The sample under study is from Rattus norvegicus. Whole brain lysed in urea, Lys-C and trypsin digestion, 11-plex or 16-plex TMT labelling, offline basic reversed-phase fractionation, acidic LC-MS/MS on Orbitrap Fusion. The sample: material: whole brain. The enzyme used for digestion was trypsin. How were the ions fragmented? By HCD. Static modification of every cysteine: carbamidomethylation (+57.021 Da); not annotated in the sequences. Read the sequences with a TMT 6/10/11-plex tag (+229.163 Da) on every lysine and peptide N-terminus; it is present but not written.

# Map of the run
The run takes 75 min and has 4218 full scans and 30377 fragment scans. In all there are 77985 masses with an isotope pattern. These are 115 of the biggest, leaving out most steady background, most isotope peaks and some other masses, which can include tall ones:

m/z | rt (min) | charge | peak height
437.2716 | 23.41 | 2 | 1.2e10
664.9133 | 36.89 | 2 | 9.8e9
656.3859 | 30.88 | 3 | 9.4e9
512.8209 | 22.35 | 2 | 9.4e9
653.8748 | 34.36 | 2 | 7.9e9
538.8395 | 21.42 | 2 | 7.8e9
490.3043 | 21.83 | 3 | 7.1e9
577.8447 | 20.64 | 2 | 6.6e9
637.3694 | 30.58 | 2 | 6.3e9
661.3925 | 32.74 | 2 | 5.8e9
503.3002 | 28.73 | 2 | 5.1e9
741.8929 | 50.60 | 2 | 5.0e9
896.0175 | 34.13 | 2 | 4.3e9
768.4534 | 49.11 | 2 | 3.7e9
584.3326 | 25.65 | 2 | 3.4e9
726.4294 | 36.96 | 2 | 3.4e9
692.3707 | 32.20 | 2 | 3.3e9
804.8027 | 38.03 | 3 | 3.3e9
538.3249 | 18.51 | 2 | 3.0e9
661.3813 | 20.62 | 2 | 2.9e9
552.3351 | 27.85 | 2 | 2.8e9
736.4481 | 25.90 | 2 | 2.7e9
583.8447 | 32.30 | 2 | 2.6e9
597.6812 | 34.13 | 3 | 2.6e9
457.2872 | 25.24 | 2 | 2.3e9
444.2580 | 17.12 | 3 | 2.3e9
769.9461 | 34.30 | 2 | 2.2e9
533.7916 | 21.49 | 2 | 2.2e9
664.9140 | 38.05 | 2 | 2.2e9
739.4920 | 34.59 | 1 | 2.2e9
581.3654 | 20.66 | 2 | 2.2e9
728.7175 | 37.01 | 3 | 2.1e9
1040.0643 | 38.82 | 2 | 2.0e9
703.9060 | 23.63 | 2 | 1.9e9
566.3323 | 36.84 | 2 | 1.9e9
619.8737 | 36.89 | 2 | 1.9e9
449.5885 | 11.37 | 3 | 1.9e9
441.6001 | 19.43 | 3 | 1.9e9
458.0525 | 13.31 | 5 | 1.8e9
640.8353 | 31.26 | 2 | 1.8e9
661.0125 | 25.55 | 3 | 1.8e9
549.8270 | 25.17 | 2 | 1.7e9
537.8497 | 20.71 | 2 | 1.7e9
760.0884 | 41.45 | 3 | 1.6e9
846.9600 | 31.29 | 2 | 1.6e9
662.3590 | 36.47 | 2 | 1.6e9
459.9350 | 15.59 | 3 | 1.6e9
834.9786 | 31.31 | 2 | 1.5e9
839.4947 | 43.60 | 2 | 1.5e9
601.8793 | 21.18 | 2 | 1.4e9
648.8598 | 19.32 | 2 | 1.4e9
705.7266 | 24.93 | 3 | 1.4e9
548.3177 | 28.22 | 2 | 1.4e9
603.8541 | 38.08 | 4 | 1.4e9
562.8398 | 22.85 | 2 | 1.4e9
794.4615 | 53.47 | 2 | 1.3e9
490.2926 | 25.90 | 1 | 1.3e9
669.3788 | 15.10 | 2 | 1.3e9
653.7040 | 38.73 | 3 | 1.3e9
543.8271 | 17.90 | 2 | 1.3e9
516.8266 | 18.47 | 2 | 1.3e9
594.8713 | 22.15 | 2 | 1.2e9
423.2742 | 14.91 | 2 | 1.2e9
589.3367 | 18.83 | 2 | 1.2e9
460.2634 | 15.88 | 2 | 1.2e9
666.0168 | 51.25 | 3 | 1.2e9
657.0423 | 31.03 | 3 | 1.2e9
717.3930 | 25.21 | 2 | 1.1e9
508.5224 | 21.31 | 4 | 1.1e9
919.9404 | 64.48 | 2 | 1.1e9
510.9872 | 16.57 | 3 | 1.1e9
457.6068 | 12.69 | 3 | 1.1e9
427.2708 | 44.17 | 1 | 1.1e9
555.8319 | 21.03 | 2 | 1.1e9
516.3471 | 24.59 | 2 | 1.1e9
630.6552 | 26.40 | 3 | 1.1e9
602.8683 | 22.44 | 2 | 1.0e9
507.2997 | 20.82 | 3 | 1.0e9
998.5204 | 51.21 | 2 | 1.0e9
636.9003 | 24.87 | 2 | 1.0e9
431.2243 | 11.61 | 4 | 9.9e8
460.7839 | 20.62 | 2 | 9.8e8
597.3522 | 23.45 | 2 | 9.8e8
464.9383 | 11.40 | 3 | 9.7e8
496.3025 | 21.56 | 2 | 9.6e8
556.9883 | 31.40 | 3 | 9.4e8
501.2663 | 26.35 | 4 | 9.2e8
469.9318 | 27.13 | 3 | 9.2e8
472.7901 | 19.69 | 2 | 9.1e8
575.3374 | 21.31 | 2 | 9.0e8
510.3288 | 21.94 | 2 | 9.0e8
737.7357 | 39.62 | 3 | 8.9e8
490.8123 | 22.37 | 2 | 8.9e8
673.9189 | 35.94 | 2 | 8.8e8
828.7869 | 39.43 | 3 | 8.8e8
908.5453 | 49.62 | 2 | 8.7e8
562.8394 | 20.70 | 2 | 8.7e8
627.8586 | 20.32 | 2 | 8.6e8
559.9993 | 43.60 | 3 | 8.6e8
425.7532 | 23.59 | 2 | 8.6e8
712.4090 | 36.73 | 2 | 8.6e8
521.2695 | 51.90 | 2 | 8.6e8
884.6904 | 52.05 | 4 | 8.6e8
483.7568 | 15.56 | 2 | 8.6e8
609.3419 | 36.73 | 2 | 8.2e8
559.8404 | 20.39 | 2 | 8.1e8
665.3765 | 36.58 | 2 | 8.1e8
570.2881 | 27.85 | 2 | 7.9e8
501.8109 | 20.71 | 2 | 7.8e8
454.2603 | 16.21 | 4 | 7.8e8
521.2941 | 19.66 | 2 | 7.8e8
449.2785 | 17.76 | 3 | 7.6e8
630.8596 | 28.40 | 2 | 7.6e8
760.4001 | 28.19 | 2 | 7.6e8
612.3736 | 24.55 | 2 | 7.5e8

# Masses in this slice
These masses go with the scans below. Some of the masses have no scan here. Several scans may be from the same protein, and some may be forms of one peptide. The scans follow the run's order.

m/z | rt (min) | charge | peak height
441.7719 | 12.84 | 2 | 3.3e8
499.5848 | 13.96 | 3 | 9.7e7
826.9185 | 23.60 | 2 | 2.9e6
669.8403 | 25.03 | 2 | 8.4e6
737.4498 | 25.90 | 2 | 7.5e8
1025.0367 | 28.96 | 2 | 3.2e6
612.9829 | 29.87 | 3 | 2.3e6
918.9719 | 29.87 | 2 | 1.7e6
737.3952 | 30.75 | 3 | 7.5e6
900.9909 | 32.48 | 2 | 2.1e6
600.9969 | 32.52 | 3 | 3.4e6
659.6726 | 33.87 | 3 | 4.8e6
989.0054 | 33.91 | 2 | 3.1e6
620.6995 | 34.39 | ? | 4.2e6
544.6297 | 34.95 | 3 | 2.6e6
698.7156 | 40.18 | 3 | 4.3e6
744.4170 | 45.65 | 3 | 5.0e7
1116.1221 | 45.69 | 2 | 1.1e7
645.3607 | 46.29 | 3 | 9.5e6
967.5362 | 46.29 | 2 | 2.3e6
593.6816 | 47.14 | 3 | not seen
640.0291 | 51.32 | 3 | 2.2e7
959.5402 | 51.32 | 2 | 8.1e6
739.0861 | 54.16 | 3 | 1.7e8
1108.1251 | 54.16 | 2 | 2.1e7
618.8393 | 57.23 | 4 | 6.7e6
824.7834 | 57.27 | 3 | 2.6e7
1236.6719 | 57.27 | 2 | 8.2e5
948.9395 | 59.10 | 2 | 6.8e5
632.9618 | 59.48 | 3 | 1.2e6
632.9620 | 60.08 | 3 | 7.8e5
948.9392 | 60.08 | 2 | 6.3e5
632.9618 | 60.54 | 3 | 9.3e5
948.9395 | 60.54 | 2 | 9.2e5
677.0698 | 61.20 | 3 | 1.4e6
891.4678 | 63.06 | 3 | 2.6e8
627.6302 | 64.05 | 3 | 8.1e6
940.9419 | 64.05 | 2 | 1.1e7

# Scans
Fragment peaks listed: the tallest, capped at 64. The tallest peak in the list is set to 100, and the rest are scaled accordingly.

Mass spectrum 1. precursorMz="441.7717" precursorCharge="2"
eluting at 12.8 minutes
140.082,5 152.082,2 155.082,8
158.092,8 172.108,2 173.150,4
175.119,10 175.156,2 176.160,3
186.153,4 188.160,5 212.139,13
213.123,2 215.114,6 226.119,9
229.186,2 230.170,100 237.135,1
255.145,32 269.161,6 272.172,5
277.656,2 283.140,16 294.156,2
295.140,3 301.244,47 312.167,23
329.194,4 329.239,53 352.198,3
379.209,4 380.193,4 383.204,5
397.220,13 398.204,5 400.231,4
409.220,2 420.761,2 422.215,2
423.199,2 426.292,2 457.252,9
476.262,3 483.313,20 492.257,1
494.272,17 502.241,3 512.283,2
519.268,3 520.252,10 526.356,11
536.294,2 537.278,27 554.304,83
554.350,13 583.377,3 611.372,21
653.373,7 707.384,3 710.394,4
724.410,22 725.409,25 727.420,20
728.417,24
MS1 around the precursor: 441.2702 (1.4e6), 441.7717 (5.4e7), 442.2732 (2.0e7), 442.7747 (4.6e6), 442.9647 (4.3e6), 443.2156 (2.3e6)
Potential peptides:
- VPGAGPR - high
Peak labels: 155.082 = int. PG, 158.092 = y1-NH3, 175.119 = y1, 226.119 = int. PGA, 230.170 = tag ion, 255.145 = y2-NH3, 272.172 = y2, 277.656 = y6^2, 283.140 = int. PGAG, 301.244 = a1, 312.167 = y3-NH3, 329.194 = y3, 329.239 = b1, 380.193 = int. PGAGP, 383.204 = y4-NH3, 400.231 = y4, 426.292 = b2, 457.252 = y5, 483.313 = b3, 526.356 = a4, 537.278 = y6-NH3, 554.304 = y6, 554.350 = b4, 583.377 = a5, 611.372 = b5

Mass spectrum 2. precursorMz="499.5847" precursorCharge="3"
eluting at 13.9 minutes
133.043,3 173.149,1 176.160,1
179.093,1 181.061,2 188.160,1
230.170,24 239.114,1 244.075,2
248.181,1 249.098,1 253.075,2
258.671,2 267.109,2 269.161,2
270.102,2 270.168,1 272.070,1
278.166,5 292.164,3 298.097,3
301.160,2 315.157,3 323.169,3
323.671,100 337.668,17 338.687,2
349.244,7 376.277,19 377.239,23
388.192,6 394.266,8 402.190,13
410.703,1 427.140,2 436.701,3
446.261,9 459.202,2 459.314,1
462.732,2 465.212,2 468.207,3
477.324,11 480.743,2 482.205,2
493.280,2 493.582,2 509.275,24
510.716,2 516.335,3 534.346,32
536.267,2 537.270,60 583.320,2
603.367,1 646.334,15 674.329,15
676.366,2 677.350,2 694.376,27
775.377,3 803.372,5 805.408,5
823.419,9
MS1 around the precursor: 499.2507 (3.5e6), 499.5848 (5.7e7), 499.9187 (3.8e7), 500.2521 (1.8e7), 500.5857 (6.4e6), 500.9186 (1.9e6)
Potential peptides:
- FCHECGTK - high
Peak labels: 133.043 = immonium C(cam), 230.170 = tag ion, 239.114 = int. HE-CO, 249.098 = int. HE-H2O, 258.671 = y3-H2O^2, 267.109 = int. HE, 270.102 = int. CH-CO, 298.097 = int. CH, 337.668 = b3^2, 338.687 = y4-H2O^2, 349.244 = a1, 376.277 = y1, 377.239 = b1, 402.190 = b4^2, 427.140 = int. CHE, 459.314 = y2-H2O, 477.324 = y2, 480.743 = y6^2, 482.205 = b5^2, 493.582 = p-H2O^3, 509.275 = a2, 510.716 = b6^2, 516.335 = y3-H2O, 534.346 = y3, 537.270 = b2, 646.334 = a3, 674.329 = b3, 676.366 = y4-H2O, 677.350 = y4-NH3, 694.376 = y4, 775.377 = a4, 803.372 = b4, 805.408 = y5-H2O, 823.419 = y5

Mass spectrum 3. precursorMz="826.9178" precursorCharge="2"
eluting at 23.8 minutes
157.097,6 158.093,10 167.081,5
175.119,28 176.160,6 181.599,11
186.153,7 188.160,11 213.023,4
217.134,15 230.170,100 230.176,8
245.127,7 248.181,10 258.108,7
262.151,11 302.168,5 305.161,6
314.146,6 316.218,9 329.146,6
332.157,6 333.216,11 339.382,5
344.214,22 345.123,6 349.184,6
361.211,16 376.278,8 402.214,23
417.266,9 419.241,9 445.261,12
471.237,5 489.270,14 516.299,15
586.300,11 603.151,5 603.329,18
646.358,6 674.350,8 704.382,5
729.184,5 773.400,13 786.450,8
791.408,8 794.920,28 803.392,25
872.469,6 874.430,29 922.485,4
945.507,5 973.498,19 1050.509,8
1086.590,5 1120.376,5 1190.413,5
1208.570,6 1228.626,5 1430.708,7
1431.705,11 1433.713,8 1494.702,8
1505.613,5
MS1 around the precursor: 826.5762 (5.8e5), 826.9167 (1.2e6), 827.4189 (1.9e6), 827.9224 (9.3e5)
Potential peptides:
- NTASTSVCPSPFR - high
Peak labels: 158.093 = y1-NH3, 175.119 = y1, 230.170 = tag ion, 305.161 = y2-NH3, 316.218 = a1, 344.214 = b1, 345.123 = int. CPS, 402.214 = y3-NH3, 417.266 = a2, 419.241 = y3, 445.261 = b2, 516.299 = b3, 586.300 = b4-NH3, 603.329 = b4, 704.382 = b5, 773.400 = b6-H2O, 791.408 = b6, 872.469 = b7-H2O, 1050.509 = b8, 1208.570 = y11

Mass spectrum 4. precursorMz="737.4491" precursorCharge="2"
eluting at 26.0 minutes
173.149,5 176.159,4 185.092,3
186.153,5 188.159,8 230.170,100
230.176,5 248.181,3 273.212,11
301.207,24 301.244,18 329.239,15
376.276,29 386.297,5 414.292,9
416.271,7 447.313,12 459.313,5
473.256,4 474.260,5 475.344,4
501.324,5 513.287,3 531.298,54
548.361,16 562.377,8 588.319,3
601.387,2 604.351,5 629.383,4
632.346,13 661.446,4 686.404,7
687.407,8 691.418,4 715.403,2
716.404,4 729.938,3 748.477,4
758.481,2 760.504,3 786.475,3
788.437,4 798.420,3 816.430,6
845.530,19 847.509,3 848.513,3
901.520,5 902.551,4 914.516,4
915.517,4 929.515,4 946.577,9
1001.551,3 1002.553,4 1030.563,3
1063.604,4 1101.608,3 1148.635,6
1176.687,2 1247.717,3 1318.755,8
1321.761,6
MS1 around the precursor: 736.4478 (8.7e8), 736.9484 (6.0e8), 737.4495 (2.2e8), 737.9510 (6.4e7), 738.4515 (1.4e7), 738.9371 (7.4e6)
Potential peptides:
- IASGARGNAAK - medium
Peak labels: 230.170 = tag ion, 376.276 = y1, 386.297 = a2, 414.292 = b2, 447.313 = y2, 501.324 = b3, 601.387 = a5, 629.383 = b5
Apparently also in the isolation window: AISQGVESVK, charge 2, m/z 738.45; its peaks: 475.344 = y2, 562.377 = y3, 686.404 = b5, 691.418 = y4, 847.509 = y6, 914.516 = b7, 1001.551 = b8

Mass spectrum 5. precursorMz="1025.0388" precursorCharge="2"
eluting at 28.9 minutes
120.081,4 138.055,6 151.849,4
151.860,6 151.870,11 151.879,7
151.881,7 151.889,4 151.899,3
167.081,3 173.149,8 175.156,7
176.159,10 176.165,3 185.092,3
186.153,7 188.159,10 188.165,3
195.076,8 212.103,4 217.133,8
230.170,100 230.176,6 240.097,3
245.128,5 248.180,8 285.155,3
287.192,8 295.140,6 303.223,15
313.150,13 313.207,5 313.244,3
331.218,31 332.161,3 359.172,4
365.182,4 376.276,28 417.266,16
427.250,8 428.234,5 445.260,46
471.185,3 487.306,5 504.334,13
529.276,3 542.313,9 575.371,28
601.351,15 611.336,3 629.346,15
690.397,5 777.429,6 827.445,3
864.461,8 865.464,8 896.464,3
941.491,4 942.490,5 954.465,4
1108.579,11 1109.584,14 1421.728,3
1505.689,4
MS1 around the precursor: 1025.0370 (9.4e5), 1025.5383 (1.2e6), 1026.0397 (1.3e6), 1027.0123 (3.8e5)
Potential peptides:
- TNPSPTNPFSSDAQK - high
Peak labels: 120.081 = immonium F, 167.081 = int. PS-H2O, 185.092 = int. PS, 212.103 = int. NP, 217.133 = int. PF-CO, 230.170 = tag ion, 245.128 = int. PF, 295.140 = int. PTN-H2O, 303.223 = a1, 313.150 = int. PTN, 331.218 = b1, 332.161 = int. PFS, 359.172 = int. NPF, 376.276 = y1, 417.266 = a2, 427.250 = b2-H2O, 428.234 = b2-NH3, 445.260 = b2, 487.306 = y2-NH3, 504.334 = y2, 542.313 = b3, 575.371 = y3, 601.351 = a4, 611.336 = b4-H2O, 629.346 = b4, 690.397 = y4, 777.429 = y5, 827.445 = b6, 864.461 = y6, 865.464 = y6 iso1, 941.491 = b7, 1108.579 = y8, 1109.584 = y8 iso1

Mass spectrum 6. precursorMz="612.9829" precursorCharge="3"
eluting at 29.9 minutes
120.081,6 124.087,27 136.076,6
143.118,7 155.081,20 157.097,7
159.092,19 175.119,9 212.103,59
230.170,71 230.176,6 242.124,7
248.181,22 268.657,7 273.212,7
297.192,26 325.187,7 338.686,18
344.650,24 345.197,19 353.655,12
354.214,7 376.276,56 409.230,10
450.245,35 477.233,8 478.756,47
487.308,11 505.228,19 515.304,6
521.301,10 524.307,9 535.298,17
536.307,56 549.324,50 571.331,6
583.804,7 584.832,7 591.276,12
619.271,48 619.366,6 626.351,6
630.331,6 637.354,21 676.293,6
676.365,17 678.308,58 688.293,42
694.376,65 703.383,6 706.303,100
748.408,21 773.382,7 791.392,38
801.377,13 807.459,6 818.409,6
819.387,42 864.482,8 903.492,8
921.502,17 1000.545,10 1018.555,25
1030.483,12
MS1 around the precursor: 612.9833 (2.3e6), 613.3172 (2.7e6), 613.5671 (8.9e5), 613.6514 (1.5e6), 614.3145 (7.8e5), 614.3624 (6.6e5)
Potential peptides:
- DCNSLPGGLGTCK - high
Peak labels: 155.081 = int. PG, 212.103 = int. PGG, 230.170 = tag ion, 268.657 = y2^2, 325.187 = int. LPGG, 338.686 = y4-H2O^2, 345.197 = b1, 376.276 = y1, 477.233 = a2, 505.228 = b2, 536.307 = y2, 591.276 = a3, 619.271 = b3, 637.354 = y3, 676.365 = y4-H2O, 678.308 = a4, 688.293 = b4-H2O, 694.376 = y4, 706.303 = b4, 791.392 = a5, 801.377 = b5-H2O, 807.459 = y5, 819.387 = b5, 864.482 = y6, 903.492 = y7-H2O, 921.502 = y7, 1000.545 = y8-H2O, 1018.555 = y8, 1030.483 = b8

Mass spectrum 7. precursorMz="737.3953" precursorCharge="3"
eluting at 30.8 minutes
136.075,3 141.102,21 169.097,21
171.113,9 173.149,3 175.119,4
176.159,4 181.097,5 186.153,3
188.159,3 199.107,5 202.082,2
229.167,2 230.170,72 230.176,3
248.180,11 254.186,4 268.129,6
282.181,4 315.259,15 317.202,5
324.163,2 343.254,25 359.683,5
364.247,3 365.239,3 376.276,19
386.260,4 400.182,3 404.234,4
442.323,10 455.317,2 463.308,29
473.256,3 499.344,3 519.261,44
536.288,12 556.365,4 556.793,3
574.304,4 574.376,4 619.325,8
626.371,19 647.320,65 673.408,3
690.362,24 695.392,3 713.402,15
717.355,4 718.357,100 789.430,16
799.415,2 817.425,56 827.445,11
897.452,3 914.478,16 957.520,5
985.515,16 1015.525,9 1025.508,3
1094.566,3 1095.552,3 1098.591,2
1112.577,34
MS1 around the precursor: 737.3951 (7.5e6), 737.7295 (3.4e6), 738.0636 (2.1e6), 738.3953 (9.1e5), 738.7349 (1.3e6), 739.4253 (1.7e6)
Potential peptides:
- SSDQAVPAIPTSNSYSK - high
Peak labels: 136.075 = immonium Y, 141.102 = int. PA-CO, 169.097 = int. PA, 171.113 = int. AV, 181.097 = int. PT-H2O, 199.107 = int. PT, 202.082 = int. SN, 230.170 = tag ion, 282.181 = int. PAI, 317.202 = b1, 376.276 = y1, 400.182 = int. PTSN, 404.234 = b2, 463.308 = y2, 519.261 = b3, 556.793 = y8^2, 619.325 = a4, 626.371 = y3, 647.320 = b4, 690.362 = a5, 695.392 = y4-H2O, 713.402 = y4, 718.357 = b5, 789.430 = a6, 799.415 = b6-H2O, 817.425 = b6, 827.445 = y5, 897.452 = b7-NH3, 914.478 = b7, 957.520 = a8, 985.515 = b8, 1015.525 = y7, 1094.566 = y8-H2O, 1095.552 = y8-NH3, 1098.591 = b9, 1112.577 = y8

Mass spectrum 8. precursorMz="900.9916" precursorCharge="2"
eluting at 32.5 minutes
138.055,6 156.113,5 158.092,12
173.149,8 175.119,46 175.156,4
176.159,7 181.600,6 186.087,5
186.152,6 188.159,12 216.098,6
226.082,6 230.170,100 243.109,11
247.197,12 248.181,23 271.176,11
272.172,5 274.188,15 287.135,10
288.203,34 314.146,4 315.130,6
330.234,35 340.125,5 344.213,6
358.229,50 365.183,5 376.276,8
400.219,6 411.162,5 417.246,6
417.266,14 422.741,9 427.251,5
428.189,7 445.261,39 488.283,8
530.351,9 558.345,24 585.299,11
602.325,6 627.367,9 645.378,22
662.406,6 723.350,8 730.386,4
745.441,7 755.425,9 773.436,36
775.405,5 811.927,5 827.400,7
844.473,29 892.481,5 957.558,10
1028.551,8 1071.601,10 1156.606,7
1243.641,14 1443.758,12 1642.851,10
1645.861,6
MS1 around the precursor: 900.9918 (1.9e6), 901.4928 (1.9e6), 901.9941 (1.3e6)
Potential peptides:
- QSLSQALNQNAELR - high
Peak labels: 158.092 = y1-NH3, 175.119 = y1, 186.087 = int. NA, 216.098 = int. SQ, 230.170 = tag ion, 243.109 = int. NQ, 271.176 = y2-NH3, 287.135 = int. SQA, 288.203 = y2, 314.146 = int. QNA, 315.130 = int. NAE, 330.234 = a1, 358.229 = b1, 400.219 = y3-NH3, 417.246 = y3, 417.266 = a2, 427.251 = b2-H2O, 428.189 = int. NQNA, 445.261 = b2, 488.283 = y4, 530.351 = a3, 558.345 = b3, 585.299 = y5-NH3, 602.325 = y5, 627.367 = b4-H2O, 645.378 = b4, 730.386 = y6, 745.441 = a5, 755.425 = b5-H2O, 773.436 = b5, 827.400 = y7-NH3, 844.473 = b6, 892.481 = p-NH3^2, 957.558 = b7, 1028.551 = y9, 1071.601 = b8, 1156.606 = y10, 1243.641 = y11, 1443.758 = y13

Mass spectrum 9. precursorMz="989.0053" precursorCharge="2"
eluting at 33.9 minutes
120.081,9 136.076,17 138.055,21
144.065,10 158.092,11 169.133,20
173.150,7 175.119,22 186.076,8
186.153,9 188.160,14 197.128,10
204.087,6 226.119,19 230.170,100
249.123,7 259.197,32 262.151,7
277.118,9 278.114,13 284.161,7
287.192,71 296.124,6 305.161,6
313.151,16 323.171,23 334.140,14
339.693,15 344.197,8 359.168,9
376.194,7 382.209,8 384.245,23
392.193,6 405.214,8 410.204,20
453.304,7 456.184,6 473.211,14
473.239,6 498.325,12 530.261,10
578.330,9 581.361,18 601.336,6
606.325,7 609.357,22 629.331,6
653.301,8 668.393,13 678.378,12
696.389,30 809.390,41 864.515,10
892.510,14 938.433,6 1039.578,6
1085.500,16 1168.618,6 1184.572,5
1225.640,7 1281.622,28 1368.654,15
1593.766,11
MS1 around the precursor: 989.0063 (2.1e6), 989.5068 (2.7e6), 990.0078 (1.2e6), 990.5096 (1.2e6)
Potential peptides:
- GPPQSPVFEGVYNNSR - high
Peak labels: 120.081 = immonium F, 136.076 = immonium Y, 158.092 = y1-NH3, 169.133 = int. PV-CO, 175.119 = y1, 197.128 = int. PV, 226.119 = int. PQ, 230.170 = tag ion, 249.123 = int. FE-CO, 259.197 = a1, 262.151 = y2, 277.118 = int. FE, 278.114 = int. YN, 284.161 = int. SPV, 287.192 = b1, 313.151 = int. PQS, 323.171 = int. PPQ, 334.140 = int. FEG, 344.197 = int. PVF, 359.168 = y3-NH3, 376.194 = y3, 384.245 = b2, 410.204 = int. PPQS, 453.304 = a3, 473.211 = y4-NH3, 473.239 = int. PVFE, 530.261 = int. PVFEG, 581.361 = a4, 606.325 = int. PPQSPV, 609.357 = b4, 629.331 = int. PVFEGV, 653.301 = y5, 668.393 = a5, 678.378 = b5-H2O, 696.389 = b5, 809.390 = y7, 864.515 = a7, 892.510 = b7, 938.433 = y8, 1039.578 = b8, 1085.500 = y9, 1168.618 = b9, 1184.572 = y10, 1225.640 = b10, 1281.622 = y11, 1368.654 = y12, 1593.766 = y14

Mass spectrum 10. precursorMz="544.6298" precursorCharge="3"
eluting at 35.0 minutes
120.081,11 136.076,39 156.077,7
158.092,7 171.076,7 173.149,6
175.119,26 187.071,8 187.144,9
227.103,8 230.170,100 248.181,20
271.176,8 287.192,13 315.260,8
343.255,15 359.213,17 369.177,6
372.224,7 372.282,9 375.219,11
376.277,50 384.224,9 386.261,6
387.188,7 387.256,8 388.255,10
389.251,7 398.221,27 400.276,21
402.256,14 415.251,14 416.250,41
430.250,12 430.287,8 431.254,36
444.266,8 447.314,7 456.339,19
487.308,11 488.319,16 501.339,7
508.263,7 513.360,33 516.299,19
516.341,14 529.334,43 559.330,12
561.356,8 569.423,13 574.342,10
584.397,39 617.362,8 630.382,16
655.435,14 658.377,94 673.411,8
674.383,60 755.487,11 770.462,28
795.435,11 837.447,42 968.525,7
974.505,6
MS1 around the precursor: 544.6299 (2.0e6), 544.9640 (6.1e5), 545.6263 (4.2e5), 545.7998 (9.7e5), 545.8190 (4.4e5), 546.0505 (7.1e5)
Potential peptides:
- WIEHYGEVTIR - high
Peak labels: 136.076 = immonium Y, 158.092 = y1-NH3, 175.119 = y1, 187.071 = int. GE, 230.170 = tag ion, 271.176 = y2-NH3, 372.224 = y3-NH3, 387.188 = int. GEVT, 388.255 = a1, 389.251 = y3, 398.221 = b4^2, 416.250 = b1, 488.319 = y4, 501.339 = a2, 508.263 = b6^2, 529.334 = b2, 617.362 = y5, 630.382 = a3, 658.377 = b3, 674.383 = y6, 795.435 = b4, 837.447 = y7, 974.505 = y8

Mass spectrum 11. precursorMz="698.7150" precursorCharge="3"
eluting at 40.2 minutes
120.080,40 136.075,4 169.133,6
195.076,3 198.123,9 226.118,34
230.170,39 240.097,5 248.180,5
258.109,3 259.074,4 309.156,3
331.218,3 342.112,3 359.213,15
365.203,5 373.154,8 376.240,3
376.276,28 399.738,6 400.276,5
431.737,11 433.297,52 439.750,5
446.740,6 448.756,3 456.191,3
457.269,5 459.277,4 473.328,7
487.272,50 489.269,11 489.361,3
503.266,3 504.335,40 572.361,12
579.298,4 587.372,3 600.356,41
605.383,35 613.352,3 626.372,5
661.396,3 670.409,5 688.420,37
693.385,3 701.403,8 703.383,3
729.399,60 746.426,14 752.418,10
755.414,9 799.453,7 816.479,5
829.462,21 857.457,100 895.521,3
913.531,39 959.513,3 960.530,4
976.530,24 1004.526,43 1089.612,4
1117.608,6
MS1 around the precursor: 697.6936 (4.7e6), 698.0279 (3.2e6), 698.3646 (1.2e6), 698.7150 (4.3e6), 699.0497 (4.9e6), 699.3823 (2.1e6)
Potential peptides:
- EQIEQFIPQM(+15.99)TAGK - high
Peak labels: 120.080 = immonium F, 198.123 = int. PQ-CO, 226.118 = int. PQ, 230.170 = tag ion, 240.097 = int. EQ-H2O, 258.109 = int. EQ, 331.218 = a1, 359.213 = b1, 373.154 = int. PQM(+15.99), 376.276 = y1, 431.737 = y6-H2O^2, 433.297 = y2, 457.269 = y7-CH4SO^2, 459.277 = a2, 487.272 = b2, 489.269 = y7^2, 504.335 = y3, 572.361 = a3, 587.372 = y4-H2O, 600.356 = b3, 605.383 = y4, 688.420 = y5-CH4SO, 701.403 = a4, 729.399 = b4, 752.418 = y5, 816.479 = y6-CH4SO, 829.462 = a5, 857.457 = b5, 913.531 = y7-CH4SO, 959.513 = y7-H2O, 976.530 = a6, 1004.526 = b6, 1089.612 = a7, 1117.608 = b7

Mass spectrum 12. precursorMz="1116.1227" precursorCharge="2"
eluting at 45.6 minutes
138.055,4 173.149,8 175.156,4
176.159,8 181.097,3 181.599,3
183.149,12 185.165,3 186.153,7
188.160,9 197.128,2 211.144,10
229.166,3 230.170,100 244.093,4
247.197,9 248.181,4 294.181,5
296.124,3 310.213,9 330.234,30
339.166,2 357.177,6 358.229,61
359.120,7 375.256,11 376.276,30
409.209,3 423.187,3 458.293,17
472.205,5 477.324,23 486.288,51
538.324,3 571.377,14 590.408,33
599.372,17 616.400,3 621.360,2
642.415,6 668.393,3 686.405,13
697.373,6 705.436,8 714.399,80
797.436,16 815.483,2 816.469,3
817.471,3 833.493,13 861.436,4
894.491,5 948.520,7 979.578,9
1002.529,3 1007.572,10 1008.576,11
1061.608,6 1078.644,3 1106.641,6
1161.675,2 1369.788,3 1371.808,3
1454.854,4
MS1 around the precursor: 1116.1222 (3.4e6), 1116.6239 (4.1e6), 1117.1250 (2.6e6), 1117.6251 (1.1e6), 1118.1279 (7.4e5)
Potential peptides:
- QQLDM(+15.99)PLVLDQDLTK - high
Peak labels: 183.149 = int. PL-CO, 211.144 = int. PL, 230.170 = tag ion, 244.093 = int. DQ, 310.213 = int. PLV, 330.234 = a1, 357.177 = int. QLD, 358.229 = b1, 359.120 = int. DQD, 376.276 = y1, 458.293 = a2, 472.205 = int. LDQD, 477.324 = y2, 486.288 = b2, 538.324 = int. PLVLD, 571.377 = a3, 590.408 = y3, 599.372 = b3, 686.405 = a4, 697.373 = b4-NH3, 705.436 = y4, 714.399 = b4, 797.436 = b5-CH4SO, 815.483 = y5-H2O, 816.469 = y5-NH3, 817.471 = y5-NH3 iso1, 833.493 = y5, 861.436 = b5, 894.491 = b6-CH4SO, 948.520 = y6, 1007.572 = b7-CH4SO, 1008.576 = b7-CH4SO iso1, 1061.608 = y7, 1106.641 = b8-CH4SO

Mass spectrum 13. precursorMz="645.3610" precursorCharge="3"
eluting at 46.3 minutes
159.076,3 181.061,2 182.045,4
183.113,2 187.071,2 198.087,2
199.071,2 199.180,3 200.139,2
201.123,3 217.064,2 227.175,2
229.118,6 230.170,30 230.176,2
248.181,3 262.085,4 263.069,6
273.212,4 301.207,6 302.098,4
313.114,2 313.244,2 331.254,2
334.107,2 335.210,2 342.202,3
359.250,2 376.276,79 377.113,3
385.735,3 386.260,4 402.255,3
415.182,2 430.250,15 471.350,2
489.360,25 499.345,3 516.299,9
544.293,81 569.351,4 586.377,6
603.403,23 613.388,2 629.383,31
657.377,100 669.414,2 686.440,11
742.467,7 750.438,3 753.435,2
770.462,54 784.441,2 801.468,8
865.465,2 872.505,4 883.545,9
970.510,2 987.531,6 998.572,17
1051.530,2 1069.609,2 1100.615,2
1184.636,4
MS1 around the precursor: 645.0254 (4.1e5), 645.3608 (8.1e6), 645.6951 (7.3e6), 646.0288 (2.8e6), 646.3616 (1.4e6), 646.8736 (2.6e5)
Potential peptides:
- AENLLLDADM(+15.99)NIK - high
Peak labels: 159.076 = int. DA-CO, 187.071 = int. DA, 199.180 = int. LL-CO, 201.123 = int. LD-CO, 227.175 = int. LL, 229.118 = int. LD, 230.170 = tag ion, 262.085 = int. M(+15.99)N, 263.069 = int. DM(+15.99), 273.212 = a1, 301.207 = b1, 302.098 = int. DAD, 334.107 = int. ADM(+15.99), 342.202 = int. LLD, 359.250 = y1-NH3, 376.276 = y1, 377.113 = int. DM(+15.99)N, 402.255 = a2, 415.182 = int. LDAD, 430.250 = b2, 471.350 = y2-H2O, 489.360 = y2, 516.299 = a3, 544.293 = b3, 586.377 = y3-NH3, 603.403 = y3, 629.383 = a4, 657.377 = b4, 686.440 = y4-CH4SO, 742.467 = a5, 750.438 = y4, 753.435 = b5-NH3, 770.462 = b5, 801.468 = y5-CH4SO, 865.465 = y5, 872.505 = y6-CH4SO, 883.545 = b6, 987.531 = y7-CH4SO, 998.572 = b7, 1051.530 = y7, 1069.609 = b8, 1100.615 = y8-CH4SO, 1184.636 = b9

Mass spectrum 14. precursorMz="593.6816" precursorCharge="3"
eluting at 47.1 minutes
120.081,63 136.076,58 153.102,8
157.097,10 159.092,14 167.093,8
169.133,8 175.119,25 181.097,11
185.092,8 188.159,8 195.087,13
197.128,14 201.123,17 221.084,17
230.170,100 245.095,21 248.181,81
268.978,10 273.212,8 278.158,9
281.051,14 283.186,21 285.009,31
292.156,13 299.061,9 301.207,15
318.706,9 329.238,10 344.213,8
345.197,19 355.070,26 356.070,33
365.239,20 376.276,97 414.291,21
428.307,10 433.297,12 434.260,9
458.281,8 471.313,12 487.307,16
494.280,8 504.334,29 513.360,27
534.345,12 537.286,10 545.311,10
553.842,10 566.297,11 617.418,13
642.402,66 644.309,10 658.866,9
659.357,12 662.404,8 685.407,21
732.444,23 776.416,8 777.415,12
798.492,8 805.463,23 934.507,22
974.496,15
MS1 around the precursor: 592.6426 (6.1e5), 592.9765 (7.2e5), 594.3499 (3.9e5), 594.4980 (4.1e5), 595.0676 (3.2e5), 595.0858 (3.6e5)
Potential peptides:
- ALVEYEIDLQK - high
Peak labels: 136.076 = immonium Y, 230.170 = tag ion, 273.212 = a1, 301.207 = b1, 376.276 = y1, 414.291 = b2, 487.307 = y2-NH3, 504.334 = y2, 513.360 = b3, 617.418 = y3, 642.402 = b4, 732.444 = y4, 805.463 = b5, 934.507 = b6

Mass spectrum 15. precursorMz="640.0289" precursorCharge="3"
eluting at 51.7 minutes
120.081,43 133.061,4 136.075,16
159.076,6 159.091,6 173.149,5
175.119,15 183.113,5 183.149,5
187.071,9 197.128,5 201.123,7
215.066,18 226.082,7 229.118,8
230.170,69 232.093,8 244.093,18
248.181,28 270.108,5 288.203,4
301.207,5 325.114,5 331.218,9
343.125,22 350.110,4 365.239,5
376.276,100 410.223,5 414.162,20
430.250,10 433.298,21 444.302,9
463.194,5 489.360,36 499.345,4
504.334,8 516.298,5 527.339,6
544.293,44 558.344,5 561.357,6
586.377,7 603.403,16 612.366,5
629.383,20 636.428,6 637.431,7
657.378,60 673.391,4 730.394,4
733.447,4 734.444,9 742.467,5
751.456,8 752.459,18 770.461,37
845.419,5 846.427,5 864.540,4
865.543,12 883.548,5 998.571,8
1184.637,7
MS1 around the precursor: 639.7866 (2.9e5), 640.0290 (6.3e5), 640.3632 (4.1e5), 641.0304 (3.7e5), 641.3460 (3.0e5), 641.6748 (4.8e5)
Against scan 13, this peptide measures about 16.00 Da lighter. Shared peaks include scan 13's b4, b5, b6, b7, b9, y1, y2 and y3. Moved by the same mass: scan 13's y4 to 734.444.
Potential peptides:
- AENLLLDADMNIK - high
Peak labels: 159.076 = int. DA-CO, 187.071 = int. DA, 201.123 = int. LD-CO, 226.082 = int. EN-H2O, 229.118 = int. LD, 230.170 = tag ion, 244.093 = int. EN, 301.207 = b1, 376.276 = y1, 430.250 = b2, 489.360 = y2, 516.298 = a3, 544.293 = b3, 586.377 = y3-NH3, 603.403 = y3, 629.383 = a4, 657.378 = b4, 734.444 = y4, 742.467 = a5, 770.461 = b5, 865.543 = b6-H2O, 883.548 = b6, 998.571 = b7, 1184.637 = b9

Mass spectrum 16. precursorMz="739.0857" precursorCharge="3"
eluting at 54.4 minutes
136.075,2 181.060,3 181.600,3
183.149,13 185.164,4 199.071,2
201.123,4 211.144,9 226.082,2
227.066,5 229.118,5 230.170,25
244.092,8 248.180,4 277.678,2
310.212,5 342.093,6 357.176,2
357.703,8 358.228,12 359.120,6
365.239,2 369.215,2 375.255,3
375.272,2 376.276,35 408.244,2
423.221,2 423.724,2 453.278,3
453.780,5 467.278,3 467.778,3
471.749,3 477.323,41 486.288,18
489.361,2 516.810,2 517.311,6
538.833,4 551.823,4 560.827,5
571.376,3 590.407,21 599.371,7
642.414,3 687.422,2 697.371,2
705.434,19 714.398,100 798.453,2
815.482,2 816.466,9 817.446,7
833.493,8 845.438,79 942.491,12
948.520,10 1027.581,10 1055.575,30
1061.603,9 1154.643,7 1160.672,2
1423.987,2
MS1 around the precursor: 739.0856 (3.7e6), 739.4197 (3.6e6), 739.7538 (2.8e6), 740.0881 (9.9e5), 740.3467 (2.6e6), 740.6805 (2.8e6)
Against scan 12, this peptide measures about 16.00 Da lighter. Shared peaks include that scan's b4, y1, y2, y3, y4, y5, y6 and y7. Moved by the same mass: scan 12's b5 to 845.438.
Potential peptides:
- QQLDMPLVLDQDLTK - high
Peak labels: 183.149 = int. PL-CO, 201.123 = int. LD-CO, 211.144 = int. PL, 229.118 = int. LD, 230.170 = tag ion, 244.092 = int. DQ, 310.212 = int. PLV, 357.176 = int. QLD, 358.228 = b1, 359.120 = int. DQD, 376.276 = y1, 408.244 = y5-H2O^2, 477.323 = y2, 486.288 = b2, 571.376 = a3, 590.407 = y3, 599.371 = b3, 687.422 = y4-H2O, 697.371 = b4-NH3, 705.434 = y4, 714.398 = b4, 815.482 = y5-H2O, 816.466 = y5-NH3, 817.446 = a5, 833.493 = y5, 845.438 = b5, 942.491 = b6, 948.520 = y6, 1027.581 = a7, 1055.575 = b7, 1061.603 = y7, 1154.643 = b8, 1160.672 = y8

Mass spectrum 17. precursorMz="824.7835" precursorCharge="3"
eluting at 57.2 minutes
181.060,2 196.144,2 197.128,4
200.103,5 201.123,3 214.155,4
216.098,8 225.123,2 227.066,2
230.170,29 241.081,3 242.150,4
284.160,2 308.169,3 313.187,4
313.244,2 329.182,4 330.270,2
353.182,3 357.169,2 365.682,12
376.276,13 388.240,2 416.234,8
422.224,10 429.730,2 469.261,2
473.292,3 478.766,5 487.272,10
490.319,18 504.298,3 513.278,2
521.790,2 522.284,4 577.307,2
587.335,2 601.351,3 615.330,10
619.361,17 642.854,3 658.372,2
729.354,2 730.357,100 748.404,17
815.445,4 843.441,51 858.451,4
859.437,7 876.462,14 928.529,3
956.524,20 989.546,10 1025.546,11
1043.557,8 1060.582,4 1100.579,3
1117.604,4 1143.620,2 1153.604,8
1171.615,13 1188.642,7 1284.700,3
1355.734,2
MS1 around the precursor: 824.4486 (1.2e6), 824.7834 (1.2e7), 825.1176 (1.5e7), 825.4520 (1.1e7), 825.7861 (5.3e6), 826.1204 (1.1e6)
Potential peptides:
- GEAQDLLSQIAQLQEENK - high
Peak labels: 200.103 = int. AQ, 201.123 = int. LS, 214.155 = int. QI-CO, 216.098 = int. SQ, 230.170 = tag ion, 242.150 = int. QI, 313.187 = int. QIA, 329.182 = int. LSQ, 376.276 = y1, 388.240 = a2, 416.234 = b2, 429.730 = y5-H2O^2, 469.261 = b3-H2O, 473.292 = y2-NH3, 487.272 = b3, 490.319 = y2, 587.335 = a4, 601.351 = y3-H2O, 615.330 = b4, 619.361 = y3, 642.854 = y9-NH3^2, 730.357 = b5, 748.404 = y4, 815.445 = a6, 843.441 = b6, 858.451 = y5-H2O, 859.437 = y5-NH3, 876.462 = y5, 928.529 = a7, 956.524 = b7, 989.546 = y6, 1025.546 = b8-H2O, 1043.557 = b8, 1100.579 = y7-NH3, 1117.604 = y7, 1143.620 = a9, 1153.604 = b9-H2O, 1171.615 = b9, 1188.642 = y8, 1284.700 = b10, 1355.734 = b11

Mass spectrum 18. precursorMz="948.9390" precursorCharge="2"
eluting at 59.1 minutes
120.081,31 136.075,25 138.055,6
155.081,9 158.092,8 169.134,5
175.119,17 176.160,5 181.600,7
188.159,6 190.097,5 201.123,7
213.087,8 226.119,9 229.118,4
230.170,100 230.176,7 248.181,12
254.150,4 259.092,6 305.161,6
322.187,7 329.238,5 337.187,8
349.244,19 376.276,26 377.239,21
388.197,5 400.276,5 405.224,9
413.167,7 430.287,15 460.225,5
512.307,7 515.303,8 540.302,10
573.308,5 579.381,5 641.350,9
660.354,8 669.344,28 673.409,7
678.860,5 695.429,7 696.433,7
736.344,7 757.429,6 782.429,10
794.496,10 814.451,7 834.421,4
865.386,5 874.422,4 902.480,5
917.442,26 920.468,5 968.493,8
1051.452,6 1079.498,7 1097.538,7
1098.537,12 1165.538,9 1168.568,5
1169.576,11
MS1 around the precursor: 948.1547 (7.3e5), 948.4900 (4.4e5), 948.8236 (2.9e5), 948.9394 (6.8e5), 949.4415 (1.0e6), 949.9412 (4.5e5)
Potential peptides:
- FYELGEEAM(+15.99)EMFR - medium
- FYELGEEAMEM(+15.99)FR - very low
The peaks do not settle the modification site.
Peak labels (top candidate): 120.081 = immonium F, 136.075 = immonium Y, 158.092 = y1-NH3, 175.119 = y1, 230.170 = tag ion, 305.161 = y2-NH3, 322.187 = y2, 349.244 = a1, 377.239 = b1, 512.307 = a2, 540.302 = b2, 641.350 = a3, 669.344 = b3, 736.344 = y6-CH4SO, 782.429 = b4, 865.386 = y7-CH4SO, 968.493 = b6, 1051.452 = y9-CH4SO, 1097.538 = b7, 1168.568 = b8

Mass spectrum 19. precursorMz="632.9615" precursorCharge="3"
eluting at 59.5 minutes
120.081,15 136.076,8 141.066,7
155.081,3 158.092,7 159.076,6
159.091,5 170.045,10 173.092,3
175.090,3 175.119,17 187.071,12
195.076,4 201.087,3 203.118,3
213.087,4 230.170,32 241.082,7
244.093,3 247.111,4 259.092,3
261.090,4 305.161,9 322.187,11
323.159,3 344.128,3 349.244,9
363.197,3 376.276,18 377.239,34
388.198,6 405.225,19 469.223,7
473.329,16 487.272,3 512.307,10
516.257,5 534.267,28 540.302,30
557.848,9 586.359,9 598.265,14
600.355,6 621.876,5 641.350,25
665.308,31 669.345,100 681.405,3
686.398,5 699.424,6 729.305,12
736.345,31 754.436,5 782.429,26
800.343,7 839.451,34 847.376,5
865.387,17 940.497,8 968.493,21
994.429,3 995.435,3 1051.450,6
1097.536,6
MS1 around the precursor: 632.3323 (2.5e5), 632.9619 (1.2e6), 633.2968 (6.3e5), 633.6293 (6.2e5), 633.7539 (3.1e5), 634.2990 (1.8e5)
Potential peptides:
- FYELGEEAMEM(+15.99)FR - high
Peak labels: 120.081 = immonium F, 136.076 = immonium Y, 158.092 = y1-NH3, 159.076 = int. GE-CO, 173.092 = int. EA-CO, 175.119 = y1, 187.071 = int. GE, 201.087 = int. EA, 230.170 = tag ion, 241.082 = int. EE-H2O, 259.092 = int. EE, 261.090 = int. ME, 305.161 = y2-NH3, 322.187 = y2, 349.244 = a1, 377.239 = b1, 405.225 = y3-CH4SO, 469.223 = y3, 512.307 = a2, 534.267 = y4-CH4SO, 540.302 = b2, 598.265 = y4, 641.350 = a3, 665.308 = y5-CH4SO, 669.345 = b3, 729.305 = y5, 736.345 = y6-CH4SO, 754.436 = a4, 782.429 = b4, 800.343 = y6, 839.451 = b5, 865.387 = y7-CH4SO, 940.497 = a6, 968.493 = b6, 994.429 = y8-CH4SO, 995.435 = y8-CH4SO iso1, 1051.450 = y9-CH4SO, 1097.536 = b7

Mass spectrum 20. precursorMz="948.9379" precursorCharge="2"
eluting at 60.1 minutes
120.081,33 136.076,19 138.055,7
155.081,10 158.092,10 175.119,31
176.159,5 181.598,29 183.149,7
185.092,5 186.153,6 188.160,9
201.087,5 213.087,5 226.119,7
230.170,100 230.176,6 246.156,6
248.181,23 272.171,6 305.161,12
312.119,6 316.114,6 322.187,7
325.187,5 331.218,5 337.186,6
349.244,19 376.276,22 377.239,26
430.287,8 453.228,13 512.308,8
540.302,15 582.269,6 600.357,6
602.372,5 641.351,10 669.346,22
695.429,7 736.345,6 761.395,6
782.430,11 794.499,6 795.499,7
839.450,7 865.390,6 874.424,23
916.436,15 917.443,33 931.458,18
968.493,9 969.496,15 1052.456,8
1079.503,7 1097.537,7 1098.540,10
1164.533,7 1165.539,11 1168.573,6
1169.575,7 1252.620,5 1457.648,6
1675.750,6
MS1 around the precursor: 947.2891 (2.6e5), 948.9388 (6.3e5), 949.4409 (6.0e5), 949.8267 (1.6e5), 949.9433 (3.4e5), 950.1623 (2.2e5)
The same neutral mass as scan 19, at another charge. A modification may sit on another residue here, which would move the fragments between the two sites. Shared peaks include scan 19's b2, b3, b4, b5, b6, b7, y1 and y2.
Potential peptides:
- FYELGEEAM(+15.99)EMFR - high
Peak labels: 120.081 = immonium F, 136.076 = immonium Y, 158.092 = y1-NH3, 175.119 = y1, 230.170 = tag ion, 305.161 = y2-NH3, 316.114 = int. GEE, 322.187 = y2, 349.244 = a1, 377.239 = b1, 453.228 = y3, 512.308 = a2, 540.302 = b2, 582.269 = y4, 641.351 = a3, 669.346 = b3, 736.345 = y6-CH4SO, 782.430 = b4, 839.450 = b5, 865.390 = y7-CH4SO, 968.493 = b6, 1097.537 = b7, 1164.533 = y10-CH4SO, 1168.573 = b8, 1169.575 = b8 iso1

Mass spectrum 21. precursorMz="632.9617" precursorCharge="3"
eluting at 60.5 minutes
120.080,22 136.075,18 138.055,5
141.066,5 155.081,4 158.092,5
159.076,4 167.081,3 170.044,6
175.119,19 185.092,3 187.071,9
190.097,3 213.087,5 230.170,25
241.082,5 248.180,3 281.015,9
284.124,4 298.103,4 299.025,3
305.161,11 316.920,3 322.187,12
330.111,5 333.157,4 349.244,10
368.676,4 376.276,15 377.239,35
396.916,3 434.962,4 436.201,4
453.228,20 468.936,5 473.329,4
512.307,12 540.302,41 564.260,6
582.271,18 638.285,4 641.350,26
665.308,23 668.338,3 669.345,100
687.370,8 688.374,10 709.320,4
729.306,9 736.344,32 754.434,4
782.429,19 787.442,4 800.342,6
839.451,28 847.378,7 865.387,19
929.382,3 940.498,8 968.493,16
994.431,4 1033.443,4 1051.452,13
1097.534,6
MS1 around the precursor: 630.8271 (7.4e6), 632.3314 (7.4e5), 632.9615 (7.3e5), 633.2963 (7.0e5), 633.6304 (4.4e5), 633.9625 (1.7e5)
Same precursor as scan 19. A modification may sit on another residue here, which would move the fragments between the two sites. The peaks in common include scan 19's b4, b5, b6, b7, y1, y2, y5 and y6.
Potential peptides:
- FYELGEEAM(+15.99)EMFR - high
Peak labels: 120.080 = immonium F, 136.075 = immonium Y, 158.092 = y1-NH3, 159.076 = int. GE-CO, 175.119 = y1, 187.071 = int. GE, 230.170 = tag ion, 305.161 = y2-NH3, 322.187 = y2, 349.244 = a1, 377.239 = b1, 436.201 = y3-NH3, 453.228 = y3, 512.307 = a2, 540.302 = b2, 564.260 = y4-H2O, 582.271 = y4, 641.350 = a3, 665.308 = y5-CH4SO, 669.345 = b3, 729.306 = y5, 736.344 = y6-CH4SO, 754.434 = a4, 782.429 = b4, 800.342 = y6, 839.451 = b5, 865.387 = y7-CH4SO, 929.382 = y7, 940.498 = a6, 968.493 = b6, 994.431 = y8-CH4SO, 1051.452 = y9-CH4SO, 1097.534 = b7

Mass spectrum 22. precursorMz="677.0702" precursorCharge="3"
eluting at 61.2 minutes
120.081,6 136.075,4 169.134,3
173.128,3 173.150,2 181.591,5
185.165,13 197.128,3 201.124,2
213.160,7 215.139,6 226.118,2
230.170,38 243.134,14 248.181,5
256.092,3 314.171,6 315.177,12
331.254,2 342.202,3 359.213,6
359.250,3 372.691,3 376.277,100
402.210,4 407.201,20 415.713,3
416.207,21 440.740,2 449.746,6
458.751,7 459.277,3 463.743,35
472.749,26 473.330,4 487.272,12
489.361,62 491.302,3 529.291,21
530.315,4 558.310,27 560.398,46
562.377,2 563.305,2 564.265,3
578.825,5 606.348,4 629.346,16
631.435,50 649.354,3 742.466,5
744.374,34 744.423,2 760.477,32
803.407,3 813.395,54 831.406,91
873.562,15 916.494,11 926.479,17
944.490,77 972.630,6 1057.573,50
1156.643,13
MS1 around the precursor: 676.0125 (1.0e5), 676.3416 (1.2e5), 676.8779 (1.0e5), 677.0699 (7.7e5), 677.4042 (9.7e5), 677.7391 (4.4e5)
Potential peptides:
- EQAADSILVLEAALK - high
Peak labels: 173.128 = int. SI-CO, 185.165 = int. LV-CO, 201.124 = int. SI, 213.160 = int. LV, 215.139 = int. LE-CO, 230.170 = tag ion, 243.134 = int. LE, 314.171 = int. LEA, 342.202 = int. VLE, 359.213 = b1, 359.250 = y1-NH3, 376.277 = y1, 459.277 = a2, 487.272 = b2, 489.361 = y2, 491.302 = y12^3, 530.315 = a3, 558.310 = b3, 560.398 = y3, 629.346 = b4, 631.435 = y4, 742.466 = y5-H2O, 744.374 = b5, 760.477 = y5, 803.407 = a6, 813.395 = b6-H2O, 831.406 = b6, 873.562 = y6, 916.494 = a7, 926.479 = b7-H2O, 944.490 = b7, 972.630 = y7, 1057.573 = b8, 1156.643 = b9

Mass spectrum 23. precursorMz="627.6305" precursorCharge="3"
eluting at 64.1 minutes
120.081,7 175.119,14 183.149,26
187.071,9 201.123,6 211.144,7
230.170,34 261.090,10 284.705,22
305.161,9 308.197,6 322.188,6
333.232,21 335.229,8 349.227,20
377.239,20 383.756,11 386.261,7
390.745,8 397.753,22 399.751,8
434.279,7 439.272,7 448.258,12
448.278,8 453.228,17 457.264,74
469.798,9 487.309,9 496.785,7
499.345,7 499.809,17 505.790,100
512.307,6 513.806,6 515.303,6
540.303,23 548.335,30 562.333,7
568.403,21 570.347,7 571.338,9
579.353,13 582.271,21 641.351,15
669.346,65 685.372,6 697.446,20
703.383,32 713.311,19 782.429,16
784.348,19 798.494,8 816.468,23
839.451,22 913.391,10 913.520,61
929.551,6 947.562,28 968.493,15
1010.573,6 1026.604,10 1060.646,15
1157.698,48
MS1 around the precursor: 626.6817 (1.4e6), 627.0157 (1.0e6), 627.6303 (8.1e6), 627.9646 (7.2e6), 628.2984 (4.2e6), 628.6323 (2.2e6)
Compared with scan 20, the neutral mass is about 15.99 Da lighter. The peaks in common include scan 20's b3, b4, b5, b6, y1, y2, y3 and y4.
Potential peptides:
- FYELGEEAMEMFR - high
Peak labels: 120.081 = immonium F, 175.119 = y1, 230.170 = tag ion, 305.161 = y2-NH3, 322.188 = y2, 377.239 = b1, 453.228 = y3, 512.307 = a2, 540.303 = b2, 582.271 = y4, 641.351 = a3, 669.346 = b3, 713.311 = y5, 782.429 = b4, 784.348 = y6, 839.451 = b5, 913.391 = y7, 968.493 = b6

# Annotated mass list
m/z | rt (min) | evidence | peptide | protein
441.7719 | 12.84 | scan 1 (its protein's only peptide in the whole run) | VPGAGPR | Icam5 (rests on one peptide)
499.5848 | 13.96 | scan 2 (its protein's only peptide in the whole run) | FCHECGTK | Zc2hc1a (rests on one peptide)
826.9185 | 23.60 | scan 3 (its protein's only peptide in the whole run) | NTASTSVCPSPFR | Ptprr (rests on one peptide)
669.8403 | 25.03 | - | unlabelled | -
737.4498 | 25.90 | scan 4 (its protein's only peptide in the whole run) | IASGARGNAAK (uncertain) | Zfhx4, if the peptide is right (rests on one peptide)
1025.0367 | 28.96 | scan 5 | TNPSPTNPFSSDAQK | Numb
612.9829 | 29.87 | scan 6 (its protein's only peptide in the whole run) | DCNSLPGGLGTCK | Epha5 (rests on one peptide)
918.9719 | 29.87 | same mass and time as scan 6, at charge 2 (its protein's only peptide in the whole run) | DCNSLPGGLGTCK | Epha5 (rests on one peptide)
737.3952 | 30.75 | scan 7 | SSDQAVPAIPTSNSYSK | Mark2
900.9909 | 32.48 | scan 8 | QSLSQALNQNAELR | Osbpl6
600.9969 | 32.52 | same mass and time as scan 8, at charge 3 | QSLSQALNQNAELR | Osbpl6
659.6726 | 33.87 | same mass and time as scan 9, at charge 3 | GPPQSPVFEGVYNNSR | Atxn2l
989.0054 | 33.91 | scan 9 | GPPQSPVFEGVYNNSR | Atxn2l
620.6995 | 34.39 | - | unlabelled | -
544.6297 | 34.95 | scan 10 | WIEHYGEVTIR | Osbpl6
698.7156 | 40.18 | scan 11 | EQIEQFIPQM(+15.99)TAGK | Acadl
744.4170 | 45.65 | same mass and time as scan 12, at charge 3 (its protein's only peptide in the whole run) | QQLDM(+15.99)PLVLDQDLTK | Omp (rests on one peptide)
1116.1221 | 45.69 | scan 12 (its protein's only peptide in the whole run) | QQLDM(+15.99)PLVLDQDLTK | Omp (rests on one peptide)
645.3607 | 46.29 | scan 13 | AENLLLDADM(+15.99)NIK | Mark2 (or a close relative)
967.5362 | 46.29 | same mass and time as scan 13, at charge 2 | AENLLLDADM(+15.99)NIK | Mark2 (or a close relative)
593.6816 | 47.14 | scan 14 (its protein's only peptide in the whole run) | ALVEYEIDLQK | Parp1 (rests on one peptide)
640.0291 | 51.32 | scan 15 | AENLLLDADMNIK | Mark2 (or a close relative)
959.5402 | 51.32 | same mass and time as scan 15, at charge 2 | AENLLLDADMNIK | Mark2 (or a close relative)
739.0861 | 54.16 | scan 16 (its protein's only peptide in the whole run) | QQLDMPLVLDQDLTK | Omp (rests on one peptide)
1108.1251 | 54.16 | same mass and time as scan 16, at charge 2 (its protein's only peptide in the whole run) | QQLDMPLVLDQDLTK | Omp (rests on one peptide)
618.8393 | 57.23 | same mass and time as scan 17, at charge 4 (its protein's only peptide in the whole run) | GEAQDLLSQIAQLQEENK | Rilpl1 (rests on one peptide)
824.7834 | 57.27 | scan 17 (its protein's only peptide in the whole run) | GEAQDLLSQIAQLQEENK | Rilpl1 (rests on one peptide)
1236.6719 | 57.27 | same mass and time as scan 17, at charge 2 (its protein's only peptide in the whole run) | GEAQDLLSQIAQLQEENK | Rilpl1 (rests on one peptide)
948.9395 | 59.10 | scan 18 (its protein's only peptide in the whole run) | FYELGEEAM(+15.99)EMFR (site uncertain) | Kcna2 (rests on one peptide)
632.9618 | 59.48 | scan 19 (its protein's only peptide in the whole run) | FYELGEEAMEM(+15.99)FR | Kcna2 (rests on one peptide)
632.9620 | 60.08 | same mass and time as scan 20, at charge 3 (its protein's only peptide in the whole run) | FYELGEEAM(+15.99)EMFR | Kcna2 (rests on one peptide)
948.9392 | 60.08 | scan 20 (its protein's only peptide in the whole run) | FYELGEEAM(+15.99)EMFR | Kcna2 (rests on one peptide)
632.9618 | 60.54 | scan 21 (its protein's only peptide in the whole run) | FYELGEEAM(+15.99)EMFR | Kcna2 (rests on one peptide)
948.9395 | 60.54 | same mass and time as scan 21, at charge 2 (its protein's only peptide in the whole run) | FYELGEEAM(+15.99)EMFR | Kcna2 (rests on one peptide)
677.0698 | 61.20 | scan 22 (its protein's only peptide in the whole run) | EQAADSILVLEAALK | Ints8 (rests on one peptide)
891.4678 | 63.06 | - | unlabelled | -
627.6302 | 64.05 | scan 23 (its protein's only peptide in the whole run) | FYELGEEAMEMFR | Kcna2 (rests on one peptide)
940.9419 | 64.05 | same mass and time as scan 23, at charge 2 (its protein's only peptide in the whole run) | FYELGEEAMEMFR | Kcna2 (rests on one peptide)

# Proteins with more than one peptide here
- Scans 7, 13 and 15: 2 peptides of Serine/threonine-protein kinase MARK2 (Mark2, O08679). These scans cover residues 178-190 and 408-424 of its 722 residues. 1 of the peptides could also come from a close relative.
- Scans 8 and 10: 2 peptides of Oxysterol-binding protein (Osbpl6, A6HMH4). These scans cover residues 425-438 and 742-752 of its 984 residues.